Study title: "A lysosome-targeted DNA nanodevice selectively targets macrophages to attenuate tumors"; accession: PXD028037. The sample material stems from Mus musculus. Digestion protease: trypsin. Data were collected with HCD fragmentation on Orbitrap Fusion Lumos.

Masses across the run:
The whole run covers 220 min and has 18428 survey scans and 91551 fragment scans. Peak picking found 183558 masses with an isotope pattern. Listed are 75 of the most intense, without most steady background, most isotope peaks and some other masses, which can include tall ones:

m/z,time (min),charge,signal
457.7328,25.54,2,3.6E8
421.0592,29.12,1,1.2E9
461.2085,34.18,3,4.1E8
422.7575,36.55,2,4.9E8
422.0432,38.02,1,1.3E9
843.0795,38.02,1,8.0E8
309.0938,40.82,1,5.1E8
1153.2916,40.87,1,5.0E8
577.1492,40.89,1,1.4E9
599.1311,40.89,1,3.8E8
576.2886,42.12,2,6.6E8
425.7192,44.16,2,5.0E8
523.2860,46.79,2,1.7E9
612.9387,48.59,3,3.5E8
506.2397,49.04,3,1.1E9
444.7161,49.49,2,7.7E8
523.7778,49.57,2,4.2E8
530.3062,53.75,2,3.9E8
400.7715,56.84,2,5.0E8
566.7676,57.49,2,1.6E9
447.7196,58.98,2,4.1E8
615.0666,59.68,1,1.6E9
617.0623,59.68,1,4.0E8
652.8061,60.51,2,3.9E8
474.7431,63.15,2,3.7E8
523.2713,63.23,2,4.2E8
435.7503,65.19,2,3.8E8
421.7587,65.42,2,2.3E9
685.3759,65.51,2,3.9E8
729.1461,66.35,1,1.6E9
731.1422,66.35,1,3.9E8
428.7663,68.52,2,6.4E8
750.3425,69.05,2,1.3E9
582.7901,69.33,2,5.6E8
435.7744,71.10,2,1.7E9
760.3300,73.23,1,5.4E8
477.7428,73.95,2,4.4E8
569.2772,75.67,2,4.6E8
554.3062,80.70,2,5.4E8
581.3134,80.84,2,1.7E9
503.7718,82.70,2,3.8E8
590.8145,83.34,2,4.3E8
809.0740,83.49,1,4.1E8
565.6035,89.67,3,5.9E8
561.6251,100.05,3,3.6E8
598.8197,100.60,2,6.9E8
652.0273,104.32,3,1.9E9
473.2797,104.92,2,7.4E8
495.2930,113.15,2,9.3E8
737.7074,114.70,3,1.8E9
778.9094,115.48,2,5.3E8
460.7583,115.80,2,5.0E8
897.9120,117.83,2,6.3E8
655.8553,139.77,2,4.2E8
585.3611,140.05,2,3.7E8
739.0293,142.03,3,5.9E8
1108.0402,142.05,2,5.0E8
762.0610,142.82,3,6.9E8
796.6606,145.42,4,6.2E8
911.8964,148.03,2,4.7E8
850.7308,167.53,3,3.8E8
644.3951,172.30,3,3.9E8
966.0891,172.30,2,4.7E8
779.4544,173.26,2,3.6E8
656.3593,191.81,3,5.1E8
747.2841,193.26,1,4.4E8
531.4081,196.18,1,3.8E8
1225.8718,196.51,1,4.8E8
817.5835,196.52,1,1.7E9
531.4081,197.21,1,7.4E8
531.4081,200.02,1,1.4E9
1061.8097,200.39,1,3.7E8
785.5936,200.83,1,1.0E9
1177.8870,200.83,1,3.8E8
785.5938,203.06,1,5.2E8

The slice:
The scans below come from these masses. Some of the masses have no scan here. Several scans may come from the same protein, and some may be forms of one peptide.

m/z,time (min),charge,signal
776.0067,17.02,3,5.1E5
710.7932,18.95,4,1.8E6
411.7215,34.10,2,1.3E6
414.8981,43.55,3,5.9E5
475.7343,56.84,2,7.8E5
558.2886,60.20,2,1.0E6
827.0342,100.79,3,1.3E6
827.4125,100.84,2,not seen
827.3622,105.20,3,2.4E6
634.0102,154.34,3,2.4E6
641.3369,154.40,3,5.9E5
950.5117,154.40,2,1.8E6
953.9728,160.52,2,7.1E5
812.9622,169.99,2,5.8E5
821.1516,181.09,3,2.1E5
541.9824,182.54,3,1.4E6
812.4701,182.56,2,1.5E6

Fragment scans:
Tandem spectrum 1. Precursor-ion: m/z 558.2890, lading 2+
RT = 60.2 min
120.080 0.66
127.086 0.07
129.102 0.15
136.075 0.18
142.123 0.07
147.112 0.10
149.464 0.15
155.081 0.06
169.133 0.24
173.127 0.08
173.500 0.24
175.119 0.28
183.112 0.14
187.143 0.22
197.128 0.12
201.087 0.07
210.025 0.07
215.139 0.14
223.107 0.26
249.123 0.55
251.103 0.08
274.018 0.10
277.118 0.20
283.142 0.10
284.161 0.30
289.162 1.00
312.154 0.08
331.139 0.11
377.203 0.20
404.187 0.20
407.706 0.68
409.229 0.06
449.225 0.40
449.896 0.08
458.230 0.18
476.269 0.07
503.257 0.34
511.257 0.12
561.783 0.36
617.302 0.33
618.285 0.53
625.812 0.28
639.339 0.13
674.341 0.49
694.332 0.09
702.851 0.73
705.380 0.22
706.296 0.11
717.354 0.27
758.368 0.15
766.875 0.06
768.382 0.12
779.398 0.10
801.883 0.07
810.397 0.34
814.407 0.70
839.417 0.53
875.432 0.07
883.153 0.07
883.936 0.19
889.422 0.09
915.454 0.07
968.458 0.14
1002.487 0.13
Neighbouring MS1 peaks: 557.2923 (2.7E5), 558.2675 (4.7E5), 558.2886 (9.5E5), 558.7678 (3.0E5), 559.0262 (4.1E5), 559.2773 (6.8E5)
Call: ISTPVDVN[Deamidated]NR (very likely)
Fragment assignments: 175.119: y1; 289.162: y2; 404.187: y3; 503.257: y4; 618.285: y5; 717.354: y6; 814.407: y7; 407.706: y7^2; 915.454: y8; 458.230: y8^2; 1002.487: y9; 449.225: y8-H2O^2; 183.112: b2-H2O; 284.161: b3-H2O; 173.127: a2; 312.154: internal PVD

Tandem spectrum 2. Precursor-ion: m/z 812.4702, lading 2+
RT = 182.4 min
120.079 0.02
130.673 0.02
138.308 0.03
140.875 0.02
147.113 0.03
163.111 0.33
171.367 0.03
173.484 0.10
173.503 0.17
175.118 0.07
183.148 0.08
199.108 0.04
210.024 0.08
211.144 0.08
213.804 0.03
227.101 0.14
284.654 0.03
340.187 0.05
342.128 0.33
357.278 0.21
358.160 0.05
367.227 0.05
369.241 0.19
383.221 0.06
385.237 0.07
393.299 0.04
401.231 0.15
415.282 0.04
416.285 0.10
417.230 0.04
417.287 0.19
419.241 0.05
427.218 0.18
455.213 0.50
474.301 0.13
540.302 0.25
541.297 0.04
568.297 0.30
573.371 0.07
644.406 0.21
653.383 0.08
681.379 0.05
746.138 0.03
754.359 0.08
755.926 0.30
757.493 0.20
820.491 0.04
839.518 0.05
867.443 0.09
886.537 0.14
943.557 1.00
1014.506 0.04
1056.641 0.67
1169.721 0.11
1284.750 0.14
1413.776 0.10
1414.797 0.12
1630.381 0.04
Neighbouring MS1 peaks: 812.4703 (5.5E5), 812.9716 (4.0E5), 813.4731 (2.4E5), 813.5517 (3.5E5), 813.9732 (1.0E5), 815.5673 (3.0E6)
Call: IPEDILGEIAVSIVR (near certain)
Fragment assignments: 175.118: y1; 474.301: y4; 573.371: y5; 644.406: y6; 757.493: y7; 886.537: y8; 943.557: y9; 1056.641: y10; 1169.721: y11; 1284.750: y12; 755.926: y14^2; 211.144: b2; 340.187: b3; 455.213: b4; 568.297: b5; 681.379: b6; 867.443: b8; 183.148: a2; 427.218: a4; 540.302: a5; 653.383: a6; 199.108: internal PE-CO; 227.101: internal PE; 342.128: internal PED; 358.160: internal EDI

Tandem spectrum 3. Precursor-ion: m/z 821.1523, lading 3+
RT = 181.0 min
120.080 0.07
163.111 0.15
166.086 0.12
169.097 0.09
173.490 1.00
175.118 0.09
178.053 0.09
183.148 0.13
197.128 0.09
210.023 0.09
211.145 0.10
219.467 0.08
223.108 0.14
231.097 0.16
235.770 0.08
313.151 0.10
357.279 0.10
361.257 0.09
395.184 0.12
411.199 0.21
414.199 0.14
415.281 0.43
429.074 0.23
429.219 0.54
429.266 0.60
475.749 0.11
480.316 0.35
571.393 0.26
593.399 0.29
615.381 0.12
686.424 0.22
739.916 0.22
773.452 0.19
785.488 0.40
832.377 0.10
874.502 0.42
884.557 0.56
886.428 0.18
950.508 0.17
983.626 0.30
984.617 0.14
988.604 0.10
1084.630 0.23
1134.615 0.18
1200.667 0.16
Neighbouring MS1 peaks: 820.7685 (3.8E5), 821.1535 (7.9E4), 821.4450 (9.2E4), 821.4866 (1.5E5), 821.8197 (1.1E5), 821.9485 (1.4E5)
Call: APVIVIPQSSLSTNAVVVDLGLIR (very likely)
Fragment assignments: 175.118: y1; 571.393: y5; 686.424: y6; 785.488: y7; 884.557: y8; 983.626: y9; 169.097: b2; 480.316: b5; 593.399: b6; 313.151: internal PQS

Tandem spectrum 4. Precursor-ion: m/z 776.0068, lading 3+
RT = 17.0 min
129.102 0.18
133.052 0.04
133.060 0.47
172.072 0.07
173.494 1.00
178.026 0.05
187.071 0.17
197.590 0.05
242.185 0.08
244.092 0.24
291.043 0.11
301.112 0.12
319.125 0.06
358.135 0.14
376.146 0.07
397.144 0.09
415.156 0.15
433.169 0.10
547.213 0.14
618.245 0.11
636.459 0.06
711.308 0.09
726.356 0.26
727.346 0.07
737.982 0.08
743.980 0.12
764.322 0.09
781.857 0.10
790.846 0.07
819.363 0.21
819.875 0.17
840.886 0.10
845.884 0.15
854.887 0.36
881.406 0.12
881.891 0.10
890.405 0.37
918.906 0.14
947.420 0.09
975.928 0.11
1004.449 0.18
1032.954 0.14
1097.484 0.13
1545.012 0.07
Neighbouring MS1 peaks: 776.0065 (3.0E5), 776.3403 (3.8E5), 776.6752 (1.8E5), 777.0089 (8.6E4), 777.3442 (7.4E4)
Call: LKTENAGDQHGGGGGGGSGAAGGGGGEN (very likely)
Fragment assignments: 133.060: y1; 319.125: y3; 376.146: y4; 433.169: y5; 547.213: y7; 618.245: y8; 242.185: b2; 790.846: b18^2; 819.363: b19^2; 854.887: b20^2; 890.405: b21^2; 918.906: b22^2; 947.420: b23^2; 975.928: b24^2; 1004.449: b25^2; 1032.954: b26^2; 1097.484: b27^2; 244.092: y2-H2O; 301.112: y3-H2O; 358.135: y4-H2O; 415.156: y5-H2O; 781.857: b18-H2O^2; 845.884: b20-H2O^2; 881.406: b21-H2O^2; 881.891: b21-NH3^2; 172.072: internal GGG; 187.071: internal GE

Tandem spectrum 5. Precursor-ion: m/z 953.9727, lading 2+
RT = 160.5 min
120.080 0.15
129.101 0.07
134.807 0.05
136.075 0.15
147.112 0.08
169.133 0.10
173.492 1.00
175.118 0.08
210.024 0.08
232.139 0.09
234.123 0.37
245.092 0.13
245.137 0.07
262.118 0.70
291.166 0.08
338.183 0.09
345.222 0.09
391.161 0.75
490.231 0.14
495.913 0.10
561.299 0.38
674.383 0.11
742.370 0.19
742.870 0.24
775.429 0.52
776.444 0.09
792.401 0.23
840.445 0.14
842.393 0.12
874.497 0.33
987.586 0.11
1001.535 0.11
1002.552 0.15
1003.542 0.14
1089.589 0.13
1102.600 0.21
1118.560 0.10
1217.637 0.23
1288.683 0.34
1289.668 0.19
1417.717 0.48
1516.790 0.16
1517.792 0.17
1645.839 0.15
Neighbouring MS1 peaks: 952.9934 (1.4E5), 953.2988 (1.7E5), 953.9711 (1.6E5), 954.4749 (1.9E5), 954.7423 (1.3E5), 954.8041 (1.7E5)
Call: NFEVEADDLVTISELGR (near certain)
Fragment assignments: 175.118: y1; 232.139: y2; 345.222: y3; 561.299: y5; 674.383: y6; 775.429: y7; 874.497: y8; 987.586: y9; 1102.600: y10; 1217.637: y11; 1288.683: y12; 1417.717: y13; 1516.790: y14; 1645.839: y15; 262.118: b2; 391.161: b3; 490.231: b4; 245.092: b2-NH3; 234.123: a2; 120.080: immonium F; 1517.792: y14 iso1

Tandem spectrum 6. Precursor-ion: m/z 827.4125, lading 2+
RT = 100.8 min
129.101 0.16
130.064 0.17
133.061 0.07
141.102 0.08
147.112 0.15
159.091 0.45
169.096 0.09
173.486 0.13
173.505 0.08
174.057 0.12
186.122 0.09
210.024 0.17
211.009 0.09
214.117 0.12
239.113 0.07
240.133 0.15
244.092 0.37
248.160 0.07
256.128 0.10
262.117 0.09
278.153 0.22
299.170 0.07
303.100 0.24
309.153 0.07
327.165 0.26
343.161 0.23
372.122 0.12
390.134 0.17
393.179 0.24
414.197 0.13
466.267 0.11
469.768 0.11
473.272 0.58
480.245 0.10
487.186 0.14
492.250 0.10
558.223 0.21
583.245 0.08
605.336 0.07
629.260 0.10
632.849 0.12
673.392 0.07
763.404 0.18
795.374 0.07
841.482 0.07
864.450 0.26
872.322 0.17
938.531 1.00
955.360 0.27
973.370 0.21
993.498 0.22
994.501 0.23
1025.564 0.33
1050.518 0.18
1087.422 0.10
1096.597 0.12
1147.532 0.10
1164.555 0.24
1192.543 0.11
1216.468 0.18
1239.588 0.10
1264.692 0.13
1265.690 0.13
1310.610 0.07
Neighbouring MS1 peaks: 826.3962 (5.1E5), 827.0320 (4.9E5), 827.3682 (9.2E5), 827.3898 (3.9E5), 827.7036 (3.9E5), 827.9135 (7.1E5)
Call: [Acetyl]-MESPAASPPASLPQTK (near certain)
Fragment assignments: 147.112: y1; 248.160: y2; 473.272: y4; 673.392: y6; 841.482: y8; 938.531: y9; 469.768: y9^2; 1025.564: y10; 1096.597: y11; 1264.692: y13; 632.849: y13^2; 174.057: b1; 303.100: b2; 390.134: b3; 487.186: b4; 558.223: b5; 629.260: b6; 129.101: y1-H2O; 372.122: b3-H2O; 240.133: internal PAA; 256.128: internal SPA; 309.153: internal PQT-H2O; 327.165: internal PQT; 466.267: internal PPASL; 1265.690: y13 iso1
Probable second peptide in the scan: HTQESC[Carbamidomethyl]ETWGVNGETGTLVDMK (3+), giving 239.113: b2; 278.153: y2; 393.179: y3; 492.250: y4; 583.245: b5; 605.336: y5; 763.404: y7; 864.450: y8; 872.322: b7; 973.370: b8; 993.498: y9; 1050.518: y10; 1164.555: y11; 1216.468: b10

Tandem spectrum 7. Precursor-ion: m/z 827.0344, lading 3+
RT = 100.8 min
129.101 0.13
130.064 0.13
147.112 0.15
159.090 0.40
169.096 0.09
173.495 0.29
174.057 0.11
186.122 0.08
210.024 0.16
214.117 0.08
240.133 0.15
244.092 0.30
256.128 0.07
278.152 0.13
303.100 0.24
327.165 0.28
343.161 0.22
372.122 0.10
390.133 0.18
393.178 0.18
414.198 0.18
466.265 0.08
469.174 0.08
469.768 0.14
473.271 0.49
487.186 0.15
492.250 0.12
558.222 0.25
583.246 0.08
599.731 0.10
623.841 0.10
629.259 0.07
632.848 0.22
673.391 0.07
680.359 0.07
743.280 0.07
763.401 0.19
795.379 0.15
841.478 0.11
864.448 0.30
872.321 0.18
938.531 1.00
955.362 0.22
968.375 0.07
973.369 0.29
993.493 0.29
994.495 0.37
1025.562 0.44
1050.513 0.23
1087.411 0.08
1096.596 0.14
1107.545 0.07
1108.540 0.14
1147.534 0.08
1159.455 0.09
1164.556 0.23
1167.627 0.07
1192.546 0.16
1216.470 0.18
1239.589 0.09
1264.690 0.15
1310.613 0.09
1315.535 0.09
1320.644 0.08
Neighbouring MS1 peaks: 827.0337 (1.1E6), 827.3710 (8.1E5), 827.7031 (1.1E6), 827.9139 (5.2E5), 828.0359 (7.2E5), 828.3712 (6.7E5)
Call: HTQESC[Carbamidomethyl]ETWGVNGETGTLVDMK (near certain)
Fragment assignments: 147.112: y1; 278.152: y2; 393.178: y3; 492.250: y4; 763.401: y7; 864.448: y8; 993.493: y9; 1050.513: y10; 1164.556: y11; 1320.644: y13; 583.246: b5; 743.280: b6; 872.321: b7; 973.369: b8; 487.186: b8^2; 1159.455: b9; 1216.470: b10; 1315.535: b11; 129.101: y1-H2O; 1147.534: y11-NH3; 795.379: y15-H2O^2; 955.362: b8-H2O; 599.731: b10-H2O^2; 159.090: immonium W

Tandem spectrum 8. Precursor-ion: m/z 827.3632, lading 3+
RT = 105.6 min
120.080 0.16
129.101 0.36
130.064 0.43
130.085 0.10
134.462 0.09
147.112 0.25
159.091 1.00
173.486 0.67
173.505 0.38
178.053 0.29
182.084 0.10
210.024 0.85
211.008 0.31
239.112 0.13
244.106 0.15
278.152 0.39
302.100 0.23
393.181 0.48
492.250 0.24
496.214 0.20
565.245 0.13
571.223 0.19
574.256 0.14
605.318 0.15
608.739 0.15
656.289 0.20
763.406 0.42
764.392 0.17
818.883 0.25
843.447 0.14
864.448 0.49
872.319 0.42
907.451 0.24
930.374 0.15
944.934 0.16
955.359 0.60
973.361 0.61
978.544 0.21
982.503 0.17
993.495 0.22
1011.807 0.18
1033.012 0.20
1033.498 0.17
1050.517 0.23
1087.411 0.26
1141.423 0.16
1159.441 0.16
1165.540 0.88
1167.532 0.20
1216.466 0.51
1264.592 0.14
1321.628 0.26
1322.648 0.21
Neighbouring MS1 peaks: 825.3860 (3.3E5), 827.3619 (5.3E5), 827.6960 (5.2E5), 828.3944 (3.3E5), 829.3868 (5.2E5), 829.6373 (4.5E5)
Compared with scan 7, the neutral mass is about 0.99 Da heavier. The peaks in common include that scan's y1, y2, y3, y4, y7, y8, y9 and y10. Moved by the same mass: scan 7's y11 to 1165.540, y13 to 1321.628.
Call: HTQESC[Carbamidomethyl]ETWGVN[Deamidated]GETGTLVDMK (near certain)
Fragment assignments: 147.112: y1; 278.152: y2; 393.181: y3; 492.250: y4; 763.406: y7; 864.448: y8; 993.495: y9; 1050.517: y10; 1165.540: y11; 1264.592: y12; 1321.628: y13; 239.112: b2; 496.214: b4; 872.319: b7; 973.361: b8; 1159.441: b9; 1216.466: b10; 608.739: b10^2; 129.101: y1-H2O; 130.085: y1-NH3; 1033.498: y10-NH3; 565.245: b5-H2O; 955.359: b8-H2O; 1141.423: b9-H2O; 571.223: b9-H2O^2; 244.106: internal WG; 302.100: internal N[Deamidated]GE; 159.091: immonium W

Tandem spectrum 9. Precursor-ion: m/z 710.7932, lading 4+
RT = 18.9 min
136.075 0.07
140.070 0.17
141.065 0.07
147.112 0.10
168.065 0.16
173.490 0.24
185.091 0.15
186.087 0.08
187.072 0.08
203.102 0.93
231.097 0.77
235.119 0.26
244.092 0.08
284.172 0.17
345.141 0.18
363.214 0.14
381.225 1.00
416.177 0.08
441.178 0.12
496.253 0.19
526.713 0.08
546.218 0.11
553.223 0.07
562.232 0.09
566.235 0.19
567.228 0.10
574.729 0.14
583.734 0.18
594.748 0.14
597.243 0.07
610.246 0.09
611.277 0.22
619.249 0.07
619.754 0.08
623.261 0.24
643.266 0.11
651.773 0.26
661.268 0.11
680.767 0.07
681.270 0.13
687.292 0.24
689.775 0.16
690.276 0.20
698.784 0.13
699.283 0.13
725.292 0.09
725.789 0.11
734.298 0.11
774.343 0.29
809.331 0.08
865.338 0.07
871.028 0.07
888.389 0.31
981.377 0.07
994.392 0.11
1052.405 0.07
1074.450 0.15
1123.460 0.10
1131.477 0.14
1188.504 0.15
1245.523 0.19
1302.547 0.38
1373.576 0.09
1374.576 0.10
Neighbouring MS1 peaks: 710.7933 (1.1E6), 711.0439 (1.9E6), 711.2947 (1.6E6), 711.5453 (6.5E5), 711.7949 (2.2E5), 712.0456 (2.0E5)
Call: TENAGDQHGGGGGGGSGAAGGGGGENYDDPHK (near certain)
Fragment assignments: 147.112: y1; 284.172: y2; 381.225: y3; 496.253: y4; 611.277: y5; 774.343: y6; 888.389: y7; 1074.450: y9; 1131.477: y10; 566.235: y10^2; 1188.504: y11; 594.748: y11^2; 1245.523: y12; 623.261: y12^2; 1302.547: y13; 651.773: y13^2; 1373.576: y14; 687.292: y14^2; 994.392: y24^2; 231.097: b2; 345.141: b3; 416.177: b4; 698.784: b17^2; 734.298: b18^2; 363.214: y3-H2O; 643.266: y13-NH3^2; 661.268: b16-H2O^2; 689.775: b17-H2O^2; 690.276: b17-NH3^2; 725.292: b18-H2O^2; 725.789: b18-NH3^2; 203.102: a2; 186.087: internal NA; 187.072: internal GE; 235.119: internal PH; 244.092: internal EN; 136.075: immonium Y; 699.283: b17^2 iso1; 1374.576: y14 iso1

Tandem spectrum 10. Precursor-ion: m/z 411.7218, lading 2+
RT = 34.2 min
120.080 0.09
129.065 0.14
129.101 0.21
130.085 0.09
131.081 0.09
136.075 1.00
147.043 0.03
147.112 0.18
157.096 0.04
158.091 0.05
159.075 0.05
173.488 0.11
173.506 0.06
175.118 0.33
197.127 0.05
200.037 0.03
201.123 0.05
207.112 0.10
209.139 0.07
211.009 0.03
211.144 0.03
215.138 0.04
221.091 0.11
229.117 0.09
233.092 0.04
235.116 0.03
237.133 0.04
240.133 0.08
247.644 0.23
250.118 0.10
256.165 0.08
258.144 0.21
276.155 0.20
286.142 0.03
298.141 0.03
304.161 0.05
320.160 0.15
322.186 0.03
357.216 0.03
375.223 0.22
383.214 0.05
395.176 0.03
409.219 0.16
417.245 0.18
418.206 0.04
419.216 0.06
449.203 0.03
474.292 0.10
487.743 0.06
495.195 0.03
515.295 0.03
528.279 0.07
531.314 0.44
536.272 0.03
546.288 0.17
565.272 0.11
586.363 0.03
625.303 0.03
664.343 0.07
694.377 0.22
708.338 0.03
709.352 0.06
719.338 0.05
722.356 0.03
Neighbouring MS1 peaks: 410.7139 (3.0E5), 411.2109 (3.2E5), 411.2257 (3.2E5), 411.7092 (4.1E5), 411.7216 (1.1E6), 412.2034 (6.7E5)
Call: GAYGVVEK (near certain)
Fragment assignments: 147.112: y1; 276.155: y2; 375.223: y3; 474.292: y4; 531.314: y5; 694.377: y6; 383.214: y7^2; 129.065: b2; 129.101: y1-H2O; 130.085: y1-NH3; 258.144: y2-H2O; 357.216: y3-H2O; 157.096: internal GV; 201.123: internal VE-CO; 221.091: internal YG; 229.117: internal VE; 256.165: internal GVV; 320.160: internal YGV; 136.075: immonium Y

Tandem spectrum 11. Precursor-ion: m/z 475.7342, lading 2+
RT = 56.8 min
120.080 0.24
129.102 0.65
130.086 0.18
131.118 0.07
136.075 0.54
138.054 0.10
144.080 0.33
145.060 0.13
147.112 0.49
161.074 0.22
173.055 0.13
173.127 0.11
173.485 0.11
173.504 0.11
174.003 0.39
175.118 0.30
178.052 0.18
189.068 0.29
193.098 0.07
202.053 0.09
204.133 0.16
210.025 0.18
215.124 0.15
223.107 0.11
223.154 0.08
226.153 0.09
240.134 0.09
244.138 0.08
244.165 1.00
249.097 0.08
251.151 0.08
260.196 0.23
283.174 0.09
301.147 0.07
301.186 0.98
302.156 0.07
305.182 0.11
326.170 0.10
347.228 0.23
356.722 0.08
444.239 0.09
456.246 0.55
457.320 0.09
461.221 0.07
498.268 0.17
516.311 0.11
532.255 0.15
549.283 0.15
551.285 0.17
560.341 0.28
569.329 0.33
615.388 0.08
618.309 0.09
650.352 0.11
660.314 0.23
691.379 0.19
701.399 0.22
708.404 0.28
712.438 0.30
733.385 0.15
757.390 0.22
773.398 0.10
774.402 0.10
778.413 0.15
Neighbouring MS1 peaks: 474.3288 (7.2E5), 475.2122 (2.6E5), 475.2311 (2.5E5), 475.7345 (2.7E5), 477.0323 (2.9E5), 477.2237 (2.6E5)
Call: DGSMNVSLK (near certain)
Fragment assignments: 147.112: y1; 260.196: y2; 347.228: y3; 560.341: y5; 691.379: y6; 778.413: y7; 173.055: b2; 129.102: y1-H2O; 130.086: y1-NH3; 145.060: a2

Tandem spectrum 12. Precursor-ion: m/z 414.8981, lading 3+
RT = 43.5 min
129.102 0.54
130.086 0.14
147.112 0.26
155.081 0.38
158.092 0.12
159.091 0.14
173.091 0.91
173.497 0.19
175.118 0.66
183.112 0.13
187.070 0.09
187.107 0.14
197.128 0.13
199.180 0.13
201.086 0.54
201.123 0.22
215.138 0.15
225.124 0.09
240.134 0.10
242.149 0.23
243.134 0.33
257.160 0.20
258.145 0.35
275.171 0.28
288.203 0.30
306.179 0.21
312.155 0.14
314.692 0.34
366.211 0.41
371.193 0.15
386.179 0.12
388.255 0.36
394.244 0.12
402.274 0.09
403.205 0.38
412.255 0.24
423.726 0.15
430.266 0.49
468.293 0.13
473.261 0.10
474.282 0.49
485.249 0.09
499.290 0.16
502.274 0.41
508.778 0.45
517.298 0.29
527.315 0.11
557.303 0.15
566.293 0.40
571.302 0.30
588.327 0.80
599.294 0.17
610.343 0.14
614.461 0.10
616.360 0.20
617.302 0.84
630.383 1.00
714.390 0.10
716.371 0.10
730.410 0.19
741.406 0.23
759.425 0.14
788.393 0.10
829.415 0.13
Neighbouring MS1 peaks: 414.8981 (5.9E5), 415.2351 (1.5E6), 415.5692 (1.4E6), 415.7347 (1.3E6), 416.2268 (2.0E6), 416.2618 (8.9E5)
Call: KISTPVDVNNR (near certain)
Fragment assignments: 175.118: y1; 403.205: y3; 502.274: y4; 617.302: y5; 716.371: y6; 430.266: b4; 527.315: b5; 741.406: b7; 158.092: y1-NH3; 386.179: y3-NH3; 485.249: y4-NH3; 599.294: y5-H2O; 412.255: b4-H2O; 402.274: a4; 312.155: internal PVD

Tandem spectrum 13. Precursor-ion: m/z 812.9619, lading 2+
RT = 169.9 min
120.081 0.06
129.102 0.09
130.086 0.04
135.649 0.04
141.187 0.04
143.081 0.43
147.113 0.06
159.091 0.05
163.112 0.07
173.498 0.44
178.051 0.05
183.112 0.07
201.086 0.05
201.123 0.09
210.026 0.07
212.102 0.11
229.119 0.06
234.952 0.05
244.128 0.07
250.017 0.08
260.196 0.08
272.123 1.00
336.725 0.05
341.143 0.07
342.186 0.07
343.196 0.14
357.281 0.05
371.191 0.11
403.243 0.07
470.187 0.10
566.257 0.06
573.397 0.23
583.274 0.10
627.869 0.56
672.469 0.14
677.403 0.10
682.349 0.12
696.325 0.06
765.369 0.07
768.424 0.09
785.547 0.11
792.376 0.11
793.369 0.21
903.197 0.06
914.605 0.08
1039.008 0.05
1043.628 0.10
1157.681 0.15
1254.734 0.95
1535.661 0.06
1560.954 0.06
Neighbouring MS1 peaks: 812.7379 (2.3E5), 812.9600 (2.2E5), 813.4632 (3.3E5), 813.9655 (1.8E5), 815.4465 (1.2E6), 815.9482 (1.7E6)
Call: AAEVPNEELVSLLLK (near certain)
Fragment assignments: 147.113: y1; 260.196: y2; 573.397: y5; 672.469: y6; 785.547: y7; 1043.628: y9; 1157.681: y10; 1254.734: y11; 627.869: y11^2; 677.403: y12^2; 143.081: b2; 272.123: b3; 371.191: b4; 129.102: y1-H2O; 130.086: y1-NH3; 244.128: a3; 343.196: a4; 183.112: internal SL-H2O; 201.086: internal AE; 201.123: internal SL; 212.102: internal PN; 229.119: internal EV; 341.143: internal PNE; 470.187: internal PNEE; 583.274: internal PNEEL

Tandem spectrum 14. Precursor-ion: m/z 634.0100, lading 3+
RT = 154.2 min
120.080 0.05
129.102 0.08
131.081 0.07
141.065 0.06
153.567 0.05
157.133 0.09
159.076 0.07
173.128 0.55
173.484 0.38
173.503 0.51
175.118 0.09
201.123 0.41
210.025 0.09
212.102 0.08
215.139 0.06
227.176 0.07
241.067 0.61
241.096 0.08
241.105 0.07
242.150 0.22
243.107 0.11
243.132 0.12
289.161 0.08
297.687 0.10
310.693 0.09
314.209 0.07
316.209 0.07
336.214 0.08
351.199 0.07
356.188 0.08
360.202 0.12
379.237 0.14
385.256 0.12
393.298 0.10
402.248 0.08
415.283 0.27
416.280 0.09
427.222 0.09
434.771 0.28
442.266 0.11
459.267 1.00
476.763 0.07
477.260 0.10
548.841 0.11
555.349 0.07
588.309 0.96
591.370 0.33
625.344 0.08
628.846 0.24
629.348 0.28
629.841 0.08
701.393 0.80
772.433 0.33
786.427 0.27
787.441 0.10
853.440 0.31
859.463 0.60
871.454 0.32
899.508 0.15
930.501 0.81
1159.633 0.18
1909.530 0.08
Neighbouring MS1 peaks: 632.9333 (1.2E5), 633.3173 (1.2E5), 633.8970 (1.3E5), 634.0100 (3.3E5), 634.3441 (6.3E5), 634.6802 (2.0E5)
Call: TVLQIDNSVASALEGINR (near certain)
Fragment assignments: 175.118: y1; 289.161: y2; 402.248: y3; 459.267: y4; 588.309: y5; 701.393: y6; 351.199: y6^2; 772.433: y7; 859.463: y8; 930.501: y9; 201.123: b2; 314.209: b3; 442.266: b4; 555.349: b5; 871.454: b8; 853.440: b8-H2O; 173.128: a2; 131.081: internal AS-CO; 141.065: internal AS-H2O; 159.076: internal AS; 215.139: internal LE-CO; 242.150: internal LQ; 243.132: internal LE

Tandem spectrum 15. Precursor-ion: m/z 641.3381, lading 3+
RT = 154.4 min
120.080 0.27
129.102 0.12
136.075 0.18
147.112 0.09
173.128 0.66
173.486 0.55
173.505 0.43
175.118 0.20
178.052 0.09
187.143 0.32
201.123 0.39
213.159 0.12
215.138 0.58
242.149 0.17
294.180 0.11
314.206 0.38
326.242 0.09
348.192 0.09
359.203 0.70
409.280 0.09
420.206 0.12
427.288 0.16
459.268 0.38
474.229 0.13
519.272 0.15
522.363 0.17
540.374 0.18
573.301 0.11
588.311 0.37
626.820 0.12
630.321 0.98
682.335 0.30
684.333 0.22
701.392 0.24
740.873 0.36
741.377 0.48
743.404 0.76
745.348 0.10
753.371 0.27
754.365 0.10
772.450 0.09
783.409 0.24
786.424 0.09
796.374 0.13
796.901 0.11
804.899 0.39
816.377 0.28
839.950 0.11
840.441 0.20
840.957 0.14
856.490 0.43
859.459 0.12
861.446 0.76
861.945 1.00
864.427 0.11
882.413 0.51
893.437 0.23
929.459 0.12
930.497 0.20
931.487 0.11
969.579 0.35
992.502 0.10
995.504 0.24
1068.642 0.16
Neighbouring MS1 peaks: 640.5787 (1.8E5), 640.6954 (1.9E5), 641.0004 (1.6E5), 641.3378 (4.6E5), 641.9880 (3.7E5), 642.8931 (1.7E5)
Compared with scan 14, this peptide measures about 21.98 Da heavier. The peaks in common include scan 14's b2, b3, y1, y4, y5, y6, y8 and y9. Shifted by that mass: that scan's b8 to 893.437.
Call: TVLQIDNSVASALEGINR and a sodium ion in place of a proton (+21.982 Da), position not fixed by the fragments (very likely)
Fragment assignments: 175.118: y1; 459.268: y4; 588.311: y5; 701.392: y6; 859.459: y8; 930.497: y9; 684.333: y13^2; 740.873: y14^2; 804.899: y15^2; 861.446: y16^2; 201.123: b2; 314.206: b3; 893.437: b8; 992.502: b9; 173.128: a2; 741.377: y14^2 iso1; 861.945: y16^2 iso1

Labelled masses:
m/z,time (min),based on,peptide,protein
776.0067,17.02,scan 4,LKTENAGDQHGGGGGGGSGAAGGGGGEN,Hnrnpl
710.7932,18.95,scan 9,TENAGDQHGGGGGGGSGAAGGGGGENYDDPHK,Hnrnpl
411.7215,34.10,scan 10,GAYGVVEK,Map2k3 (or a close relative)
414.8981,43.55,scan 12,KISTPVDVNNR,Cct3
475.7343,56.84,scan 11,DGSMNVSLK,Vps13c
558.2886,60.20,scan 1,ISTPVDVN[Deamidated]NR,Cct3
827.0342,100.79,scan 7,HTQESC[Carbamidomethyl]ETWGVNGETGTLVDMK,Cct3
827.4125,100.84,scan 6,[Acetyl]-MESPAASPPASLPQTK,Map2k3
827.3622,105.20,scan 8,HTQESC[Carbamidomethyl]ETWGVN[Deamidated]GETGTLVDMK,Cct3
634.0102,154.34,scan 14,TVLQIDNSVASALEGINR,Tomm34
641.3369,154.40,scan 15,"TVLQIDNSVASALEGINR and a sodium ion in place of a proton (+21.982 Da), position not fixed by the fragments",Tomm34
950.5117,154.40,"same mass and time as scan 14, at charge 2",TVLQIDNSVASALEGINR,Tomm34
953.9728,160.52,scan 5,NFEVEADDLVTISELGR,Map2k3
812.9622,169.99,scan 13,AAEVPNEELVSLLLK,Vps13c
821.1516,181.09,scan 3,APVIVIPQSSLSTNAVVVDLGLIR,Vps13c
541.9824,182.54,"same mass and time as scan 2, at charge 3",IPEDILGEIAVSIVR,Map2k3
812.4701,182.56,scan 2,IPEDILGEIAVSIVR,Map2k3

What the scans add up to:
- Scans 1, 7, 8 and 12: 3 peptides of T-complex protein 1 subunit gamma (Cct3, P80318). These scans cover residues 139-149 and 470-491 of its 545 residues.
- Scans 2, 5, 6 and 10: 4 peptides of Dual specificity mitogen-activated protein kinase kinase 3 (Map2k3, O09110). These scans cover residues 1-16, 56-80 and 161-175 of its 347 residues. 1 of the peptides could also come from a close relative.
- Scans 3, 11 and 13: 3 peptides of Intermembrane lipid transfer protein VPS13C (Vps13c, Q8BX70). These scans cover residues 899-913, 1245-1268 and 1981-1989 of its 3748 residues.
- Scans 4 and 9: 2 peptides of Heterogeneous nuclear ribonucleoprotein L (Hnrnpl, Q8R081). These scans cover residues 61-94 of its 586 residues.